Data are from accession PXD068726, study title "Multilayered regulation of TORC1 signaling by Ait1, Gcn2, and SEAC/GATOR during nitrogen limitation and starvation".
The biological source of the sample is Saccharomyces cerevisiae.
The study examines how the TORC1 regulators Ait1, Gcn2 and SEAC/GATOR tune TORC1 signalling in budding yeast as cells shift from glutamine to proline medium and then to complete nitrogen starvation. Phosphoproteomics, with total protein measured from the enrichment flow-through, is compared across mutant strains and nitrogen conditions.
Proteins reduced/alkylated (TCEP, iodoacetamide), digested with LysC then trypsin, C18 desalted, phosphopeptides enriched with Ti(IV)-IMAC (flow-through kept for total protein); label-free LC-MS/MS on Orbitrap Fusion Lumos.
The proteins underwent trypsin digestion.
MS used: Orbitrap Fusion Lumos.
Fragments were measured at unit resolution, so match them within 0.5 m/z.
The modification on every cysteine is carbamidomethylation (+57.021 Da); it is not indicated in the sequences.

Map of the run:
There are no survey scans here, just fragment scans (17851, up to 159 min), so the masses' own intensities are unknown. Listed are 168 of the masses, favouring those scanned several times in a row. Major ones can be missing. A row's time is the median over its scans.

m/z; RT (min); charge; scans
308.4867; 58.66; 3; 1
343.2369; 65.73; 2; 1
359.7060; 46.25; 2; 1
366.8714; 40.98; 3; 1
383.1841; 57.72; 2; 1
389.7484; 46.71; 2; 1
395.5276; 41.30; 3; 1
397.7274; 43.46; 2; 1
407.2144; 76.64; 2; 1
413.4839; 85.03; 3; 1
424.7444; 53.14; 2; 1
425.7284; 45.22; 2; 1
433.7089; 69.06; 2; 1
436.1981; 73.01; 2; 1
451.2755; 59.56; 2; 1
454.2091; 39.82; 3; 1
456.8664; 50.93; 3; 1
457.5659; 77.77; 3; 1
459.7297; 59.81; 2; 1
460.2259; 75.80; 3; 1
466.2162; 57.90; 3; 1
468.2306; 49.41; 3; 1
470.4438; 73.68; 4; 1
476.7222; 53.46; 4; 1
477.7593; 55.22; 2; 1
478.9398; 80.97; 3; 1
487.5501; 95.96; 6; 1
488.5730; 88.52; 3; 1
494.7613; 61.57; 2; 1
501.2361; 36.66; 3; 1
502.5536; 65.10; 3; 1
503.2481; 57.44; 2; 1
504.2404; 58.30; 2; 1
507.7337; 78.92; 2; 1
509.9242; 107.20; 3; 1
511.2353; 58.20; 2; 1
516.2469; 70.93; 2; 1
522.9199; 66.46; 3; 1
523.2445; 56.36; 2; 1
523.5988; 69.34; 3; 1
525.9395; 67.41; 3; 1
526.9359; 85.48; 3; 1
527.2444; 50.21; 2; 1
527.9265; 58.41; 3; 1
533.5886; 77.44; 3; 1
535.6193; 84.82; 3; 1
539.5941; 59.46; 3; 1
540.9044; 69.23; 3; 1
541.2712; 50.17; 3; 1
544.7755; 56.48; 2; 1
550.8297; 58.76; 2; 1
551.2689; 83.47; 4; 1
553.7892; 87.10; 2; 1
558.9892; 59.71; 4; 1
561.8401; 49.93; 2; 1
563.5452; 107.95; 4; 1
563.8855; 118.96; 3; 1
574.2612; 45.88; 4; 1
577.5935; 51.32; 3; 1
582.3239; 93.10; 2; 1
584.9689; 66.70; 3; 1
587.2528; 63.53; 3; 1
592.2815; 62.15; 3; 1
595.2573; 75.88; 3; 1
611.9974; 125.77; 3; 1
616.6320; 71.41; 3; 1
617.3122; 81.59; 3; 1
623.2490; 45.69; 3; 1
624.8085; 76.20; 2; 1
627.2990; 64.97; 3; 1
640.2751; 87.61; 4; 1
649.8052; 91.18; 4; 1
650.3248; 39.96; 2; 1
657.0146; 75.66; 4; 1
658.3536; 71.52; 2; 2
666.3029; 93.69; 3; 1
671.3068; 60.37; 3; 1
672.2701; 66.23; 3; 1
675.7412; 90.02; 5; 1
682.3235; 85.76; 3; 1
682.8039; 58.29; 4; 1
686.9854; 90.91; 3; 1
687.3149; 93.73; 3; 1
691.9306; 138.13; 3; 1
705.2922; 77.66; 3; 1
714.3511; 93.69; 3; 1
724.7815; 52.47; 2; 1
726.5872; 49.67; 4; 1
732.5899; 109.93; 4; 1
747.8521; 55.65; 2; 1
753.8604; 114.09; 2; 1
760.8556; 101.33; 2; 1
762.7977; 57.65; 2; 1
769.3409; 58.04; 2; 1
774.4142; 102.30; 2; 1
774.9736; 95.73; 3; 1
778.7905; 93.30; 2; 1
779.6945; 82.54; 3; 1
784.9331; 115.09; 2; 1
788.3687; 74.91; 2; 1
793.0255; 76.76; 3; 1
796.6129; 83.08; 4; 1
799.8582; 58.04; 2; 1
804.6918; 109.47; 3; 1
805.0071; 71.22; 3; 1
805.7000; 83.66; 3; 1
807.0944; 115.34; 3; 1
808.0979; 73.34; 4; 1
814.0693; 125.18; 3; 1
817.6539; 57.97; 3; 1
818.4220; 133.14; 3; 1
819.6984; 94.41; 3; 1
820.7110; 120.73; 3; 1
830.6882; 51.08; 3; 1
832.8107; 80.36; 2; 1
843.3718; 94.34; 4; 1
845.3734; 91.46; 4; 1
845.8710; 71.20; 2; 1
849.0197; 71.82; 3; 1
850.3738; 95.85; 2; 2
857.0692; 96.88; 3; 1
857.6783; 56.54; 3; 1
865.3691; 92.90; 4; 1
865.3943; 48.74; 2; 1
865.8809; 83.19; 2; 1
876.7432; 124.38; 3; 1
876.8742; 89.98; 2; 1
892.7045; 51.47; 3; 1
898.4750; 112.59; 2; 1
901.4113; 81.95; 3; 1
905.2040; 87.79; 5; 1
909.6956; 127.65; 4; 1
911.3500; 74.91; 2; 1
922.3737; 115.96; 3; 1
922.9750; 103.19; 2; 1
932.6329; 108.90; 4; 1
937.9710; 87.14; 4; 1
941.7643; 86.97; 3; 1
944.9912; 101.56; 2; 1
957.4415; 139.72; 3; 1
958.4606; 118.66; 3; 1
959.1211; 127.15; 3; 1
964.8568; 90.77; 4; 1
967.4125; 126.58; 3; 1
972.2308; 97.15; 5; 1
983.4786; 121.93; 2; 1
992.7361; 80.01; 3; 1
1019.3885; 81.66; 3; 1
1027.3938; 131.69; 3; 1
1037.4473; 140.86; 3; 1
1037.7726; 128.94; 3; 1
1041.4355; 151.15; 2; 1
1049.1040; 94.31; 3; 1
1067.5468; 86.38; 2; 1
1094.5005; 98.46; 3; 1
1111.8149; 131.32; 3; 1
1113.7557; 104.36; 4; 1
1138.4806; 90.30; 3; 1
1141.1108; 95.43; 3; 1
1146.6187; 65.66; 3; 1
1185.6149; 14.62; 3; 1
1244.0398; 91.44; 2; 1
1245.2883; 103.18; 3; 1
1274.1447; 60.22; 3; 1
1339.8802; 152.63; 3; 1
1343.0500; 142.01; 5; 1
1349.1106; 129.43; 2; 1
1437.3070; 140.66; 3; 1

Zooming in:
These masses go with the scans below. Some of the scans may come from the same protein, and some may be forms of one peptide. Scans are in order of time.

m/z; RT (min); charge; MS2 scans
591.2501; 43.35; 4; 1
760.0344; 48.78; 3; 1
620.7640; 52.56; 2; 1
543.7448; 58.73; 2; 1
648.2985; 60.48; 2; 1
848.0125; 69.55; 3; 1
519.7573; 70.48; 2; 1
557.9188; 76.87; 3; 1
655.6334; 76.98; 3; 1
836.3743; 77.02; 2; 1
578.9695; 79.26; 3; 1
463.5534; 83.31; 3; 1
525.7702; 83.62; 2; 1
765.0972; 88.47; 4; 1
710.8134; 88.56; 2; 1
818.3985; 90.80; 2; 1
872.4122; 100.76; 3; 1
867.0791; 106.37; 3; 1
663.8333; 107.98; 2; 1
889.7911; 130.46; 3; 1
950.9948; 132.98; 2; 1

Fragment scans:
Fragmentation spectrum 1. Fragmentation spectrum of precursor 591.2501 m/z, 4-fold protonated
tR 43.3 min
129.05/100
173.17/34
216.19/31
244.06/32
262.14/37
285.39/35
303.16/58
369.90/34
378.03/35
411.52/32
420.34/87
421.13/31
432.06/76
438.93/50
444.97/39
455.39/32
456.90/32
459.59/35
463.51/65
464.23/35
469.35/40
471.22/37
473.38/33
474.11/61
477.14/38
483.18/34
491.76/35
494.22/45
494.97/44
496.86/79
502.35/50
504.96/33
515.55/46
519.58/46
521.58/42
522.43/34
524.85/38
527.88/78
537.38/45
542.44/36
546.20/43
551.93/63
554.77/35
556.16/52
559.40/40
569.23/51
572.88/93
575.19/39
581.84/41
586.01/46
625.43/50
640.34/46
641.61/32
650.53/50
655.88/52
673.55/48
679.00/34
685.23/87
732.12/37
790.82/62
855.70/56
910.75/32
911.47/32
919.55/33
Leading candidate: IS[Phospho]KQETS[Phospho]EEEDTAGKHEQR
How sure: 0.50
Not ruled out: IS[Phospho]KQET[Phospho]SEEEDTAGKHEQR, 0.35; ISKQET[Phospho]S[Phospho]EEEDTAGKHEQR, 0.10
The fragments leave the site open.
From: Protein HOS4 (HOS4, P40480)
Labelled peaks, assuming the first:
303.16 y2
432.06 y3
569.23 y4
521.58 y9^2
586.01 y10^2
650.53 y11^2

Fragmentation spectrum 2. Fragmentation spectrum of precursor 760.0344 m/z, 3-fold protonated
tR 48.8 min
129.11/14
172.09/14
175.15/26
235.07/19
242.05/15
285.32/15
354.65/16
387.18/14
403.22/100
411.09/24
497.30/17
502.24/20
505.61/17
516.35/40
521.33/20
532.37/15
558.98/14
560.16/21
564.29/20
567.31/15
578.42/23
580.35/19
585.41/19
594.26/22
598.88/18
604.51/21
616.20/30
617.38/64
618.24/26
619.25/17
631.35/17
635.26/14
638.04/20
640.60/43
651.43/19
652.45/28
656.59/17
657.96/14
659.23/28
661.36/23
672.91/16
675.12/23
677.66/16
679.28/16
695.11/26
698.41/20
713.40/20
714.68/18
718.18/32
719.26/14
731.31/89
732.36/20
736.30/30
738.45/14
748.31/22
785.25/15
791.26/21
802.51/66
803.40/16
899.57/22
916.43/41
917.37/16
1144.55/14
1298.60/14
Leading candidate: ATPHNNTINGNNNNANTINNR
How sure: 0.99
Not ruled out: none close
From: DBF2 kinase activator protein MOB1 (MOB1, P40484)
Labelled peaks:
175.15 y1
403.22 y3
516.35 y4
617.38 y5
731.31 y6
802.51 y7
916.43 y8
1144.55 y10
521.33 b5
635.26 b6
736.30 b7
713.40 y6-18
1298.60 y12-17
558.98 b11-18^2
672.91 b13-18^2
732.36 y6 13C
803.40 y7 13C
917.37 y8 13C

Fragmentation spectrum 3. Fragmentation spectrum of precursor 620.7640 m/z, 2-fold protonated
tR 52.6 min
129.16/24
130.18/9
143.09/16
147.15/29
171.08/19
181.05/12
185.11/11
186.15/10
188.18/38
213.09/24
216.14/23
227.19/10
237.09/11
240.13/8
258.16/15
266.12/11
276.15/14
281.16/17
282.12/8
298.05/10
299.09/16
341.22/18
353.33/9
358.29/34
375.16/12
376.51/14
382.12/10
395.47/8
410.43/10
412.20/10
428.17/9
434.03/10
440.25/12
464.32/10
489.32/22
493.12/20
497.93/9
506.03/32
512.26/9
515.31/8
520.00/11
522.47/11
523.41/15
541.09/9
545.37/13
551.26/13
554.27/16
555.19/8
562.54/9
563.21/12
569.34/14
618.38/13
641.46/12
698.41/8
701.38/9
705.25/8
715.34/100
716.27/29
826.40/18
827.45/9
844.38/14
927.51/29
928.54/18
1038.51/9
Leading candidate: NTT[Phospho]EPENVEK
How sure: 0.95
Not ruled out: NT[Phospho]TEPENVEK, 0.05
The fragments leave the site open.
From: Protein HOS4 (HOS4, P40480)
Labelled peaks, assuming the first:
147.15 y1
276.15 y2
375.16 y3
489.32 y4
618.38 y5
715.34 y6
358.29 y6^2
844.38 y7
216.14 b2
129.16 y1-18
258.16 y2-18
698.41 y6-17
826.40 y7-18
927.51 y8-98
299.09 b3-98
428.17 b4-98
188.18 a2
716.27 y6 13C
928.54 y8-98 13C

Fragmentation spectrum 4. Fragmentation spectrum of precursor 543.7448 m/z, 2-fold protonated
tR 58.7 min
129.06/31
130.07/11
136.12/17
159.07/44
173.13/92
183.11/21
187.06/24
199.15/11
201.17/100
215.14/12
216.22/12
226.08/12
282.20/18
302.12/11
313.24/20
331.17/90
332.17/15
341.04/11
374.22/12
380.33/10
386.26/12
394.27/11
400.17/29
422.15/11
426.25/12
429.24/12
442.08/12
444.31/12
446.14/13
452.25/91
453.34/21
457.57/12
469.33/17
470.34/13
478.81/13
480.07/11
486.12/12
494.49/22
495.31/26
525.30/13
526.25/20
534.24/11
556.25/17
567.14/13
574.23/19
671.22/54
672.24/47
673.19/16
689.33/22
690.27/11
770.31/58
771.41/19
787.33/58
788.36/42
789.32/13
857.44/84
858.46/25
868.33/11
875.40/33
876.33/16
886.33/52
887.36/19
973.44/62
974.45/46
Leading candidate: ISVDSSS[Phospho]PSK
How sure: 0.90
Not ruled out: none close
From: Inner centromere protein SLI15 (SLI15, P38283)
Labelled peaks:
331.17 y3
672.24 y6
787.33 y7
394.27 y7^2
886.33 y8
973.44 y9
201.17 b2
129.06 y1-18
313.24 y3-18
400.17 y4-98
574.23 y6-98
689.33 y7-98
868.33 y8-18
875.40 y9-98
183.11 b2-18
282.20 b3-18
173.13 a2
673.19 y6 13C
690.27 y7-98 13C
876.33 y9-98 13C
887.36 y8 13C
974.45 y9 13C

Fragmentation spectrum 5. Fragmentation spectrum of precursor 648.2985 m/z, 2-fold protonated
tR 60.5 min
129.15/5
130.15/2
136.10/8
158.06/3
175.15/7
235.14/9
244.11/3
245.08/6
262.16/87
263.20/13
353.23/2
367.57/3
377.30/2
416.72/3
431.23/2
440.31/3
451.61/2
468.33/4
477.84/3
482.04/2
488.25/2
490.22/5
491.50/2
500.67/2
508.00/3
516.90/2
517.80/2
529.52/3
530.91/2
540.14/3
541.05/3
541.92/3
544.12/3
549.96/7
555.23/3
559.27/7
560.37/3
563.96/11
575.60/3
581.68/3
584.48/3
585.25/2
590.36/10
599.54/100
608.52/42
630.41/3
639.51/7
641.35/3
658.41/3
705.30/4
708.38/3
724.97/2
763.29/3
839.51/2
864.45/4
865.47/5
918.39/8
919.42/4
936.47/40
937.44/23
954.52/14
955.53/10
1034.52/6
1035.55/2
Leading candidate: VYARS[Phospho]VYDSR
How sure: 0.99
Not ruled out: none close
From: Enolase 2 (ENO2, P00925) (or a close relative)
Labelled peaks:
175.15 y1
262.16 y2
377.30 y3
263.20 b2
490.22 b4
1034.52 b8
708.38 y6-98
864.45 y7-98
559.27 b5-98
658.41 b6-98
936.47 b8-98
235.14 a2
599.54 precursor-98^2
136.10 Imm-Y
560.37 b5-98 13C
937.44 b8-98 13C
1035.55 b8 13C

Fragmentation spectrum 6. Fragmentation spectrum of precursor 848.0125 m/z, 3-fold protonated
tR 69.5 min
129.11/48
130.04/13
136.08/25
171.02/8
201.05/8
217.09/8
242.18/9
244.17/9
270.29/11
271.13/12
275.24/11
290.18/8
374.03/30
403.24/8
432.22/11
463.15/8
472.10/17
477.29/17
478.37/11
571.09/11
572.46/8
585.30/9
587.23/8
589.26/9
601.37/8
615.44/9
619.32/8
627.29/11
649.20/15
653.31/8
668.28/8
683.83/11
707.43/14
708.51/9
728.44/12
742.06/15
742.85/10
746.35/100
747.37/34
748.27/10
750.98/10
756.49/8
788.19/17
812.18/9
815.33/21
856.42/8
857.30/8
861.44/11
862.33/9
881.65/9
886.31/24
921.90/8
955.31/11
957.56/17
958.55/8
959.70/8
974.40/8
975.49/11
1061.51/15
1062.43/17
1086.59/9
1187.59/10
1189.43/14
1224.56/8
Leading candidate: unidentified

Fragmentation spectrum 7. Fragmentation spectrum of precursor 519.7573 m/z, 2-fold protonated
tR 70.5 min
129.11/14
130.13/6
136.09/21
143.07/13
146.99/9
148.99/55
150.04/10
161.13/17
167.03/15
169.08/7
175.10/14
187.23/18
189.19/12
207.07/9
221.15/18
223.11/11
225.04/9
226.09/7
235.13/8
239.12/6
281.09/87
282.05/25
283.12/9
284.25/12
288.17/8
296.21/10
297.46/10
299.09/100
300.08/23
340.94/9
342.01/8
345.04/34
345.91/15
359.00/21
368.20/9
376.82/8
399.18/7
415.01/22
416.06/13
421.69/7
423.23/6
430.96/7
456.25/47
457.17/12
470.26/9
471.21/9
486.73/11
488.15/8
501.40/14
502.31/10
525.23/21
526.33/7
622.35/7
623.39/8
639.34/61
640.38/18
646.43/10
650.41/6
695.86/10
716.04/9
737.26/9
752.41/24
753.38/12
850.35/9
Leading candidate: STINS[Phospho]PAIR
How sure: 0.99
Not ruled out: none close
From: Inner centromere protein SLI15 (SLI15, P38283)
Labelled peaks:
175.10 y1
288.17 y2
359.00 y3
456.25 y4
623.39 y5
737.26 y6
850.35 y7
189.19 b2
525.23 y5-98
639.34 y6-98
752.41 y7-98
376.82 y7-98^2
399.18 b4-17
161.13 a2
457.17 y4 13C
526.33 y5-98 13C
640.38 y6-98 13C
753.38 y7-98 13C

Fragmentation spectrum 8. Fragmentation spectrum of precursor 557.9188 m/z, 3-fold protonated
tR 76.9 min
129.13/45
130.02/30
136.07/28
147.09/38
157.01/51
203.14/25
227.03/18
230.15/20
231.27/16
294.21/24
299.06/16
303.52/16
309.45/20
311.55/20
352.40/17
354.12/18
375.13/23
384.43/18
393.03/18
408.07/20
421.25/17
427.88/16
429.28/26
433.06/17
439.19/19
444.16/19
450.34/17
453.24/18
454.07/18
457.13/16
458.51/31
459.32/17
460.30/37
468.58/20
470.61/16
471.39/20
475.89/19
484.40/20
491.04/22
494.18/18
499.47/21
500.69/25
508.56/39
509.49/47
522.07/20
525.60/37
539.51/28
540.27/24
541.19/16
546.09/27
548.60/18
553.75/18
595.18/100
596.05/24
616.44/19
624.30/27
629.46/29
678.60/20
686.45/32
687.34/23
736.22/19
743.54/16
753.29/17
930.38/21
Leading candidate: SDNS[Phospho]PPKLESENFK
How sure: 0.98
Not ruled out: none close
From: Protein STE12 (STE12, P13574)
Labelled peaks:
147.09 y1
294.21 y2
408.07 y3
624.30 y5
753.29 y6
595.18 y10^2
678.60 y11^2
203.14 b2
460.30 b8^2
129.13 y1-18
629.46 y11-98^2
686.45 y12-98^2
299.06 b3-18
475.89 b9-98^2
525.60 precursor-98^3

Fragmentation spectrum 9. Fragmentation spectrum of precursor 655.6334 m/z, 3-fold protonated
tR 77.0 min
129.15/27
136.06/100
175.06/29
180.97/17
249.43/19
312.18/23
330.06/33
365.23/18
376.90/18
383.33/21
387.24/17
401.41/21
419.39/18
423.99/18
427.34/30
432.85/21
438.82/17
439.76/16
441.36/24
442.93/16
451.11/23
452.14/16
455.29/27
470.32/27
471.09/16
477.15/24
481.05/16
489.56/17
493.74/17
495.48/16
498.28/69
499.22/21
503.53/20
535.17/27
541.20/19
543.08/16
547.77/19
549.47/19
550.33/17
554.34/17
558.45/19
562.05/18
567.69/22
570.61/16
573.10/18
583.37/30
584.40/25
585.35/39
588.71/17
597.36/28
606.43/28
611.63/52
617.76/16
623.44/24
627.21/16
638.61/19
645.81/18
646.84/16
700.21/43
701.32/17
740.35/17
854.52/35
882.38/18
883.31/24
Leading candidate: RINNLQDMS[Phospho]LDSDAHR
How sure: 0.98
Not ruled out: none close
From: Regulatory protein SWI6 (SWI6, P09959)
Labelled peaks:
175.06 y1
312.18 y2
383.33 y3
585.35 y5
700.21 y6
136.06 b2^2
611.63 b5
854.52 b7
882.38 y8-98
129.15 a1
498.28 y4 or b4
701.32 y6 13C

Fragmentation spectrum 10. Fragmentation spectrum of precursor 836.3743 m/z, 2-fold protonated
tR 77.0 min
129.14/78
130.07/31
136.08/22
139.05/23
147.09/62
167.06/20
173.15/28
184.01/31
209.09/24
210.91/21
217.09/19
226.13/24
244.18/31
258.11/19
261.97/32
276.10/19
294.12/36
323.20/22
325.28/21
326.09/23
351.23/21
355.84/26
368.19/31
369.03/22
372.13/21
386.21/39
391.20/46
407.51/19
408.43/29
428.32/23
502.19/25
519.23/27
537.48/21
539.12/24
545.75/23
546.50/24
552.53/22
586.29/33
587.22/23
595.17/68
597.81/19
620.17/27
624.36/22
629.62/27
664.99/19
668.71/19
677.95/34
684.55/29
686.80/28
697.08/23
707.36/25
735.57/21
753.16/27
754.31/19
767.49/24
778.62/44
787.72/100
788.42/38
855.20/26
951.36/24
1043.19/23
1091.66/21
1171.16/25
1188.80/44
The same neutral mass as scan 8, at another charge and at about the same time. Shared peaks include that scan's y1, y2, y3, y5, y6 and y10^2.
Leading candidate: SDNS[Phospho]PPKLESENFK
How sure: 0.75
Not ruled out: S[Phospho]DNSPPKLESENFK, 0.20
The fragments leave the site open.
From: Protein STE12 (STE12, P13574)
Labelled peaks, assuming the first:
147.09 y1
294.12 y2
408.43 y3
624.36 y5
753.16 y6
1091.66 y9
546.50 y9^2
1188.80 y10
595.17 y10^2
735.57 y12^2
677.95 b6
129.14 y1-18
276.10 y2-18
386.21 b4-98
519.23 y4-18 or b10-98^2
537.48 y4 or y9-18^2
787.72 precursor-98^2

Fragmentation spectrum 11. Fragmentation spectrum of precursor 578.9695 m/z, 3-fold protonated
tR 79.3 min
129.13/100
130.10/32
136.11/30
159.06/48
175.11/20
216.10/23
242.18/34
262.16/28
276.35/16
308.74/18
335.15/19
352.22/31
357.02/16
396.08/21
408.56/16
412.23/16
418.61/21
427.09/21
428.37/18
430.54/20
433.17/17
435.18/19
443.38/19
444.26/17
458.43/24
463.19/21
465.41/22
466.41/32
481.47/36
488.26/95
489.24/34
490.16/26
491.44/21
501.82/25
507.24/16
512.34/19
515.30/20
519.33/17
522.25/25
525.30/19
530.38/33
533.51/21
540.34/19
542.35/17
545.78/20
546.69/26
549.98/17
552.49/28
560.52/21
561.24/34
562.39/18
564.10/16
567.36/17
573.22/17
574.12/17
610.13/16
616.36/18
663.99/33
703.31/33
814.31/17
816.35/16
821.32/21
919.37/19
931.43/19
Leading candidate: KLS[Phospho]PNIADISKPESR
How sure: 0.99
Not ruled out: none close
From: Inner centromere protein SLI15 (SLI15, P38283)
Labelled peaks:
175.11 y1
262.16 y2
488.26 y4
616.36 y5
703.31 y6
352.22 y6^2
816.35 y7
931.43 y8
466.41 y8^2
501.82 y9^2
663.99 y12^2
242.18 b2
919.37 b8
560.52 b10^2
522.25 b5-98
546.69 precursor-98^3
573.22 precursor-18^3
489.24 y4 13C

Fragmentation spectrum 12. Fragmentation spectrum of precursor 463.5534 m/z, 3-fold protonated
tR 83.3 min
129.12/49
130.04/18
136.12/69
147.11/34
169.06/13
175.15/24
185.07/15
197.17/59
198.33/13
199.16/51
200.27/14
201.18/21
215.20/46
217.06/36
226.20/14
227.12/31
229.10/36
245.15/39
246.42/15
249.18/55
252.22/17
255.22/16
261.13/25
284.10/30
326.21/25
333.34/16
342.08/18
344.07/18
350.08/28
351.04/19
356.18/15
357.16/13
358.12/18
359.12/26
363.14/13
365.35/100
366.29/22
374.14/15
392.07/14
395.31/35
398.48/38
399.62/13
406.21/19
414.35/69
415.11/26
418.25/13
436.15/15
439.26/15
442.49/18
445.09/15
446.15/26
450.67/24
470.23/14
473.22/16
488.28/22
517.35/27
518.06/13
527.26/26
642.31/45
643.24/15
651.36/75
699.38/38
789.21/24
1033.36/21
Leading candidate: EILDEFDENHK
How sure: 0.99
Not ruled out: none close
From: Tryptophan synthase (TRP5, P00931)
Labelled peaks:
147.11 y1
284.10 y2
527.26 y4
642.31 y5
789.21 y6
395.31 y6^2
1033.36 y8
517.35 y8^2
356.18 b3
374.14 b6^2
129.12 y1-18
365.35 b6-18^2
215.20 a2
643.24 y5 13C

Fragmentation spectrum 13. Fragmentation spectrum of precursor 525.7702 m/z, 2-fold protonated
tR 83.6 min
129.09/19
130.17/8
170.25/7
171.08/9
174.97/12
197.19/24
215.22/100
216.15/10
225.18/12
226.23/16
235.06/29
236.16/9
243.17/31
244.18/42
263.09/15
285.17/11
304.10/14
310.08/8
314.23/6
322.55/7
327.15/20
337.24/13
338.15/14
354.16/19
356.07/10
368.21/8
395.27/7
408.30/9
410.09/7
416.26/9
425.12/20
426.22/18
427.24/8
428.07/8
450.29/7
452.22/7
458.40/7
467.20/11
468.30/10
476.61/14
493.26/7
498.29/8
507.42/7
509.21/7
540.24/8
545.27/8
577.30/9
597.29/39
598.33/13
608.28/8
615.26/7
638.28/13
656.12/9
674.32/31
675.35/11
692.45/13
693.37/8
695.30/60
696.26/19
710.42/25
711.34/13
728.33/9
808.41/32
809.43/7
Leading candidate: EIIGNVT[Phospho]PK
How sure: 0.99
Not ruled out: none close
From: Inner centromere protein SLI15 (SLI15, P38283)
Labelled peaks:
244.18 y2
425.12 y3
638.28 y5
695.30 y6
808.41 y7
243.17 b2
129.09 y1-18
327.15 y3-98
540.24 y5-98
597.29 y6-98
710.42 y7-98
452.22 y8-18^2
225.18 b2-18
338.15 b3-18
395.27 b4-18
509.21 b5-18
608.28 b6-18
215.22 a2
598.33 y6-98 13C
696.26 y6 13C
711.34 y7-98 13C
809.43 y7 13C

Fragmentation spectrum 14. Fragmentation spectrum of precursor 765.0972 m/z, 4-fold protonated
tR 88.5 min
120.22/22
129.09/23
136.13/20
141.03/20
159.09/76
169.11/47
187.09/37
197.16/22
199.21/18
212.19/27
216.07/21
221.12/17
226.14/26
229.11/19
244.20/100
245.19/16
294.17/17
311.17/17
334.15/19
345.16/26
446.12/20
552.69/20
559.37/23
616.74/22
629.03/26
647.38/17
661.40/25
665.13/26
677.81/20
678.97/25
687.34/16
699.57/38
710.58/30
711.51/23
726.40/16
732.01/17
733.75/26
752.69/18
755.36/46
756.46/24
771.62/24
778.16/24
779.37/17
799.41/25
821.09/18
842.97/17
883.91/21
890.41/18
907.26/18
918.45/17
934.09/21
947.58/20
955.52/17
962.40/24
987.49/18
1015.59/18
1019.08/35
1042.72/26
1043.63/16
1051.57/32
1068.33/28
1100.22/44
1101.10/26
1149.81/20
Leading candidate: ADFTNNPVNGYNESDHGRM[Oxidation]S[Phospho]PVLTTPK
How sure: 0.90
Not ruled out: none close
From: DBF2 kinase activator protein MOB1 (MOB1, P40484)
Labelled peaks:
244.20 y2
345.16 y3
446.12 y4
559.37 y5
755.36 y7
710.58 y12^2
1100.22 y19^2
1149.81 y20^2
187.09 b2
334.15 b3
1068.33 b19^2
129.09 y1-18
226.14 y2-18
883.91 y16-98^2
169.11 b2-18
159.09 a2
120.22 Imm-F
136.13 Imm-Y
756.46 y7 13C

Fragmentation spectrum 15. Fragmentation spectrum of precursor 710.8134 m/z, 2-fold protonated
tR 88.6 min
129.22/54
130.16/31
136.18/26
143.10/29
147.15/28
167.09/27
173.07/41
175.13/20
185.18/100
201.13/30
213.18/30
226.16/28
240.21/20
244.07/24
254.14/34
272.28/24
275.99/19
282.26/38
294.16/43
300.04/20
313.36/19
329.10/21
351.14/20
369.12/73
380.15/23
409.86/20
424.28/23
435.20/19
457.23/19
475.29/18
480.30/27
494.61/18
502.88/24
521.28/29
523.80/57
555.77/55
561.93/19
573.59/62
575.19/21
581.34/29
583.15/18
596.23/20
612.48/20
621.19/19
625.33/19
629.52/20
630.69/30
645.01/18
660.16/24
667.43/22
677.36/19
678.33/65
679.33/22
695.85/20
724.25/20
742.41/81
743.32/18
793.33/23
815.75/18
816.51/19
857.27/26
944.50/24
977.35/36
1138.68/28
Leading candidate: LVS[Phospho]PSDPTSYM[Oxidation]K
How sure: 0.98
Not ruled out: none close
From: Protein STE12 (STE12, P13574)
Labelled peaks:
147.15 y1
294.16 y2
457.23 y3
742.41 y6
857.27 y7
944.50 y8
521.28 y9^2
213.18 b2
380.15 b3
129.22 y1-18
555.77 y10-98^2
282.26 b3-98
581.34 b6-98
678.33 b7-98
185.18 a2
136.18 Imm-Y
743.32 y6 13C

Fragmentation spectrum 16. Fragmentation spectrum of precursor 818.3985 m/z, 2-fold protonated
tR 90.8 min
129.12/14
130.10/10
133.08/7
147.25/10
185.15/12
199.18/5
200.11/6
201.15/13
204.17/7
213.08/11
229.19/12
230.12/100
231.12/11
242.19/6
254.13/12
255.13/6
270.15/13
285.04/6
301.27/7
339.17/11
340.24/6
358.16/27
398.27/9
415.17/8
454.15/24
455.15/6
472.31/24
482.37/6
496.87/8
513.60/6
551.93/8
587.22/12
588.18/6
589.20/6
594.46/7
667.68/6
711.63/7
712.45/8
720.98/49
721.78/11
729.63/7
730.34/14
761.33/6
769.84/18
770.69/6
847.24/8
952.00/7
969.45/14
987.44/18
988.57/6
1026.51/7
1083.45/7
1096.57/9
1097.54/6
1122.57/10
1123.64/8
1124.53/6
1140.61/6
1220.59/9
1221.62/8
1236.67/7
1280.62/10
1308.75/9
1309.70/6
Leading candidate: DIVGQTSRTVT[Phospho]PAPN
How sure: 0.50
Not ruled out: DIVGQTSRT[Phospho]VTPAPN, 0.25; DIVGQTS[Phospho]RTVTPAPN, 0.15; DIVGQT[Phospho]SRTVTPAPN, 0.05
The fragments leave the site open.
From: Imitation switch two complex protein 1 (ITC1, P53125)
Labelled peaks, assuming the first:
133.08 y1
230.12 y2
301.27 y3
398.27 y4
229.19 b2
213.08 y2-17
761.33 y7-18
1140.61 b11-98
1220.59 b11-18
201.15 a2
1308.75 b13-98 or y12
769.84 precursor-98^2

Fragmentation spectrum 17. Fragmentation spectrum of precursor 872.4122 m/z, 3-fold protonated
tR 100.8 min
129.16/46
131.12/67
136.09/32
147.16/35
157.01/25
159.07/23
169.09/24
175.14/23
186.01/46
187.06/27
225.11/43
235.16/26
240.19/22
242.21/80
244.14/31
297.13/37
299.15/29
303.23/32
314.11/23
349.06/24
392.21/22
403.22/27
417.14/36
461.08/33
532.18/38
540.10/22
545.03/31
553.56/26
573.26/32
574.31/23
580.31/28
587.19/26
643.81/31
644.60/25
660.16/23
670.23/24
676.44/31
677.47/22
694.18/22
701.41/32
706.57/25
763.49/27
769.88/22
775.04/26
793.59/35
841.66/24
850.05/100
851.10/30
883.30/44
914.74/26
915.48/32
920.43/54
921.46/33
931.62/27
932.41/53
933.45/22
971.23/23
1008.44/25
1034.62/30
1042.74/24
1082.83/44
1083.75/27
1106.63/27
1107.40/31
Leading candidate: LQGQYVGVM[Oxidation]ITAS[Phospho]HNPYQDNGVK
How sure: 0.65
Not ruled out: LQGQYVGVM[Oxidation]IT[Phospho]ASHNPYQDNGVK, 0.30
The fragments leave the site open.
From: Phosphoacetylglucosamine mutase (PCM1, P38628)
Labelled peaks, assuming the first:
147.16 y1
303.23 y3
417.14 y4
532.18 y5
920.43 y8
1034.62 y9
242.21 b2
299.15 b3
1042.74 b18^2
129.16 y1-18
763.49 y14-98^2
225.11 b2-17
573.26 b5-17
136.09 Imm-Y
921.46 y8 13C

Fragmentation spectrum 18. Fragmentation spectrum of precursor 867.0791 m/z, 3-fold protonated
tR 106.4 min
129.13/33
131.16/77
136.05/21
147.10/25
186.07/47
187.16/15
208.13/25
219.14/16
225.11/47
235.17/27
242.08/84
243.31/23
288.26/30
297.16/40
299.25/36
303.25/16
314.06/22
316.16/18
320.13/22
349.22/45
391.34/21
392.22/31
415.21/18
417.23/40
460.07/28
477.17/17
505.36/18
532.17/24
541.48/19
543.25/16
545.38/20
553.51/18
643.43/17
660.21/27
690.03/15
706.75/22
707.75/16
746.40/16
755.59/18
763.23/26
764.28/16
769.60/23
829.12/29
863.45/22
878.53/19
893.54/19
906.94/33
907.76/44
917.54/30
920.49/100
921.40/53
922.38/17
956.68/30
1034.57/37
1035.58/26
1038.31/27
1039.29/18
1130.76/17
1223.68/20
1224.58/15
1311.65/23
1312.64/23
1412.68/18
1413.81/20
Leading candidate: LQGQYVGVMITAS[Phospho]HNPYQDNGVK
How sure: 0.70
Not ruled out: LQGQYVGVMIT[Phospho]ASHNPYQDNGVK, 0.30
The fragments leave the site open.
From: Phosphoacetylglucosamine mutase (PCM1, P38628)
Labelled peaks, assuming the first:
147.10 y1
303.25 y3
417.23 y4
532.17 y5
660.21 y6
920.49 y8
242.08 b2
299.25 b3
746.40 b7
129.13 y1-18
1311.65 y12-98
1412.68 y13-98
829.12 y15-98^2
906.94 y17-98^2
1038.31 y19-98^2
1130.76 y21-98^2
225.11 b2-17
1034.57 y9 or b18^2
136.05 Imm-Y
921.40 y8 13C
1312.64 y12-98 13C
1413.81 y13-98 13C

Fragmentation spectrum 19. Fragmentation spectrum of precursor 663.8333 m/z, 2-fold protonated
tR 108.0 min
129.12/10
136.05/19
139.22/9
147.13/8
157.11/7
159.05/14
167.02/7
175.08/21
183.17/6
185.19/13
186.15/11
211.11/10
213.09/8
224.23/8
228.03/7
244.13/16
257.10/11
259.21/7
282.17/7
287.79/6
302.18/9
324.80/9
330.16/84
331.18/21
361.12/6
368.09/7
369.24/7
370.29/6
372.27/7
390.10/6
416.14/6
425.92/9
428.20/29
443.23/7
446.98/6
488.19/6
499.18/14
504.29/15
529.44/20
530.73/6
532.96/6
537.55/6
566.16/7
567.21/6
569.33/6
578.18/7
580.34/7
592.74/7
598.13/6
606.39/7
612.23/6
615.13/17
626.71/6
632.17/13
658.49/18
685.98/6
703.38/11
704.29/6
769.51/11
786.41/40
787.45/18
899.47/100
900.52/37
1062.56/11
Leading candidate: S[Phospho]PYLQEQLIR
How sure: 0.99
Not ruled out: none close
From: Inner centromere protein SLI15 (SLI15, P38283)
Labelled peaks:
175.08 y1
529.44 y4
658.49 y5
786.41 y6
899.47 y7
1062.56 y8
580.34 y9^2
428.20 b3
157.11 y1-18
167.02 b2-98
330.16 b3-98
443.23 b4-98
615.13 precursor-98^2
136.05 Imm-Y
787.45 y6 13C
900.52 y7 13C

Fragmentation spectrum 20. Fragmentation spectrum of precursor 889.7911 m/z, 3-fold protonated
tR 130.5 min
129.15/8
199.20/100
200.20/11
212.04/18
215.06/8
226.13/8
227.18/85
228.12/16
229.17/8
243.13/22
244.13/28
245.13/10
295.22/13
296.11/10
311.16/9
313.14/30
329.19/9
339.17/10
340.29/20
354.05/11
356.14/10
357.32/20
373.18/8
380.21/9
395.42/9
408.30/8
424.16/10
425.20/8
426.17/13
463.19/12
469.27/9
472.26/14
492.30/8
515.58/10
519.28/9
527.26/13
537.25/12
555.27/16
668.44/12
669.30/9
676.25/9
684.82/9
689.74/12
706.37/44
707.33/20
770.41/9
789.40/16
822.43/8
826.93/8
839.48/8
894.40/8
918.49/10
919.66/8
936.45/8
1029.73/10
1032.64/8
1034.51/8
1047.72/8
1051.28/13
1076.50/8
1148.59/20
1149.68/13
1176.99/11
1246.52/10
Leading candidate: LIIEPNTLELNGLTEET[Phospho]PHDLPK at M+1
How sure: 0.95
Not ruled out: LIIEPNTLELNGLT[Phospho]EETPHDLPK at M+1, 0.05
The fragments leave the site open.
From: Protein STE12 (STE12, P13574)
Labelled peaks, assuming the first:
244.13 y2
357.32 y3
472.26 y4
706.37 y6
1246.52 y10
822.43 y14^2
1051.28 y18^2
227.18 b2
340.29 b3
469.27 b4
1029.73 b18^2
129.15 y1-18
226.13 y2-18
789.40 y7-98
395.42 y7-98^2
918.49 y8-98
1148.59 y10-98
199.20 a2
894.40 b8 or y16-98^2
707.33 y6 13C
1149.68 y10-98 13C

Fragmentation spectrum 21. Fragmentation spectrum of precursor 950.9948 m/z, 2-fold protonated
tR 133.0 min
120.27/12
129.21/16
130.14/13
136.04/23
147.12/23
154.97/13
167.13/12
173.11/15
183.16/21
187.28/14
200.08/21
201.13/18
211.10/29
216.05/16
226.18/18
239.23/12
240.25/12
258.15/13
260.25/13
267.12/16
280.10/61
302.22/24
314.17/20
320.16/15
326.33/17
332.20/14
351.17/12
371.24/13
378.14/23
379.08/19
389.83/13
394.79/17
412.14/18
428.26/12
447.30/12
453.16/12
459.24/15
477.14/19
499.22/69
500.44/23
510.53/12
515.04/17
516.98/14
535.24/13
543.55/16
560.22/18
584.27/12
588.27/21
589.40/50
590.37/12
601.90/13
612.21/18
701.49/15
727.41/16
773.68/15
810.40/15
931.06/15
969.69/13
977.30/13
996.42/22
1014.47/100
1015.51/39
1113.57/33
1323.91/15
Leading candidate: SIPLS[Phospho]PIVPESSDPAALK
How sure: 0.50
Not ruled out: S[Phospho]IPLSPIVPESSDPAALK, 0.50
The fragments leave the site open.
From: General control transcription factor GCN4 (GCN4, P03069)
Labelled peaks, assuming the first:
147.12 y1
260.25 y2
499.22 y5
701.49 y7
459.24 y9^2
1014.47 y10
1113.57 y11
201.13 b2
314.17 y3-17
183.16 b2-18
280.10 b3-18
560.22 b5-18
173.11 a2
1015.51 y10 13C

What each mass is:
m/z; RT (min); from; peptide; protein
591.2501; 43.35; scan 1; IS[Phospho]KQETS[Phospho]EEEDTAGKHEQR (site uncertain); HOS4
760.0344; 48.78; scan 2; ATPHNNTINGNNNNANTINNR; MOB1
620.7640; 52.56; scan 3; NTT[Phospho]EPENVEK (site uncertain); HOS4
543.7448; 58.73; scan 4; ISVDSSS[Phospho]PSK; SLI15
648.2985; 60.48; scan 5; VYARS[Phospho]VYDSR; ENO2 (or a close relative)
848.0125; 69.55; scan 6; unassigned; -
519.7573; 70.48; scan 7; STINS[Phospho]PAIR; SLI15
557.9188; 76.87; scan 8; SDNS[Phospho]PPKLESENFK; STE12
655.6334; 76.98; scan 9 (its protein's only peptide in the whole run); RINNLQDMS[Phospho]LDSDAHR; SWI6 (rests on one peptide)
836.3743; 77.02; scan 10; SDNS[Phospho]PPKLESENFK (site uncertain); STE12
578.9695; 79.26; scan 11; KLS[Phospho]PNIADISKPESR; SLI15
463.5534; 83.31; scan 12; EILDEFDENHK; TRP5
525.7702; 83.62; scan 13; EIIGNVT[Phospho]PK; SLI15
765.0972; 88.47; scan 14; ADFTNNPVNGYNESDHGRM[Oxidation]S[Phospho]PVLTTPK; MOB1
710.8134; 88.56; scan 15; LVS[Phospho]PSDPTSYM[Oxidation]K; STE12
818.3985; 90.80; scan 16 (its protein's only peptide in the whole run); DIVGQTSRTVT[Phospho]PAPN (site uncertain); ITC1 (rests on one peptide)
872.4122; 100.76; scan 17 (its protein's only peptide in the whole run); LQGQYVGVM[Oxidation]ITAS[Phospho]HNPYQDNGVK (site uncertain); PCM1 (rests on one peptide)
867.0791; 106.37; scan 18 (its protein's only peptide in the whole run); LQGQYVGVMITAS[Phospho]HNPYQDNGVK (site uncertain); PCM1 (rests on one peptide)
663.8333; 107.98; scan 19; S[Phospho]PYLQEQLIR; SLI15
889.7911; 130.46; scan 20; LIIEPNTLELNGLTEET[Phospho]PHDLPK at M+1 (site uncertain); STE12
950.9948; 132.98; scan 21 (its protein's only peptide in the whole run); SIPLS[Phospho]PIVPESSDPAALK (site uncertain); GCN4 (rests on one peptide)

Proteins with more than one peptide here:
- Scans 1 and 3: 2 peptides of Protein HOS4 (HOS4, P40480). These scans cover residues 32-50 and 190-199 of its 1083 residues.
- Scans 2 and 14: 2 peptides of DBF2 kinase activator protein MOB1 (MOB1, P40484). These scans cover residues 40-87 of its 314 residues.
- Scans 4, 7, 11, 13 and 19: 5 peptides of Inner centromere protein SLI15 (SLI15, P38283). These scans cover residues 276-284, 431-440, 487-501, 612-620 and 649-658 of its 698 residues.
- Scans 8, 10, 15 and 20: 3 peptides of Protein STE12 (STE12, P13574). These scans cover residues 223-236, 273-295 and 398-409 of its 688 residues.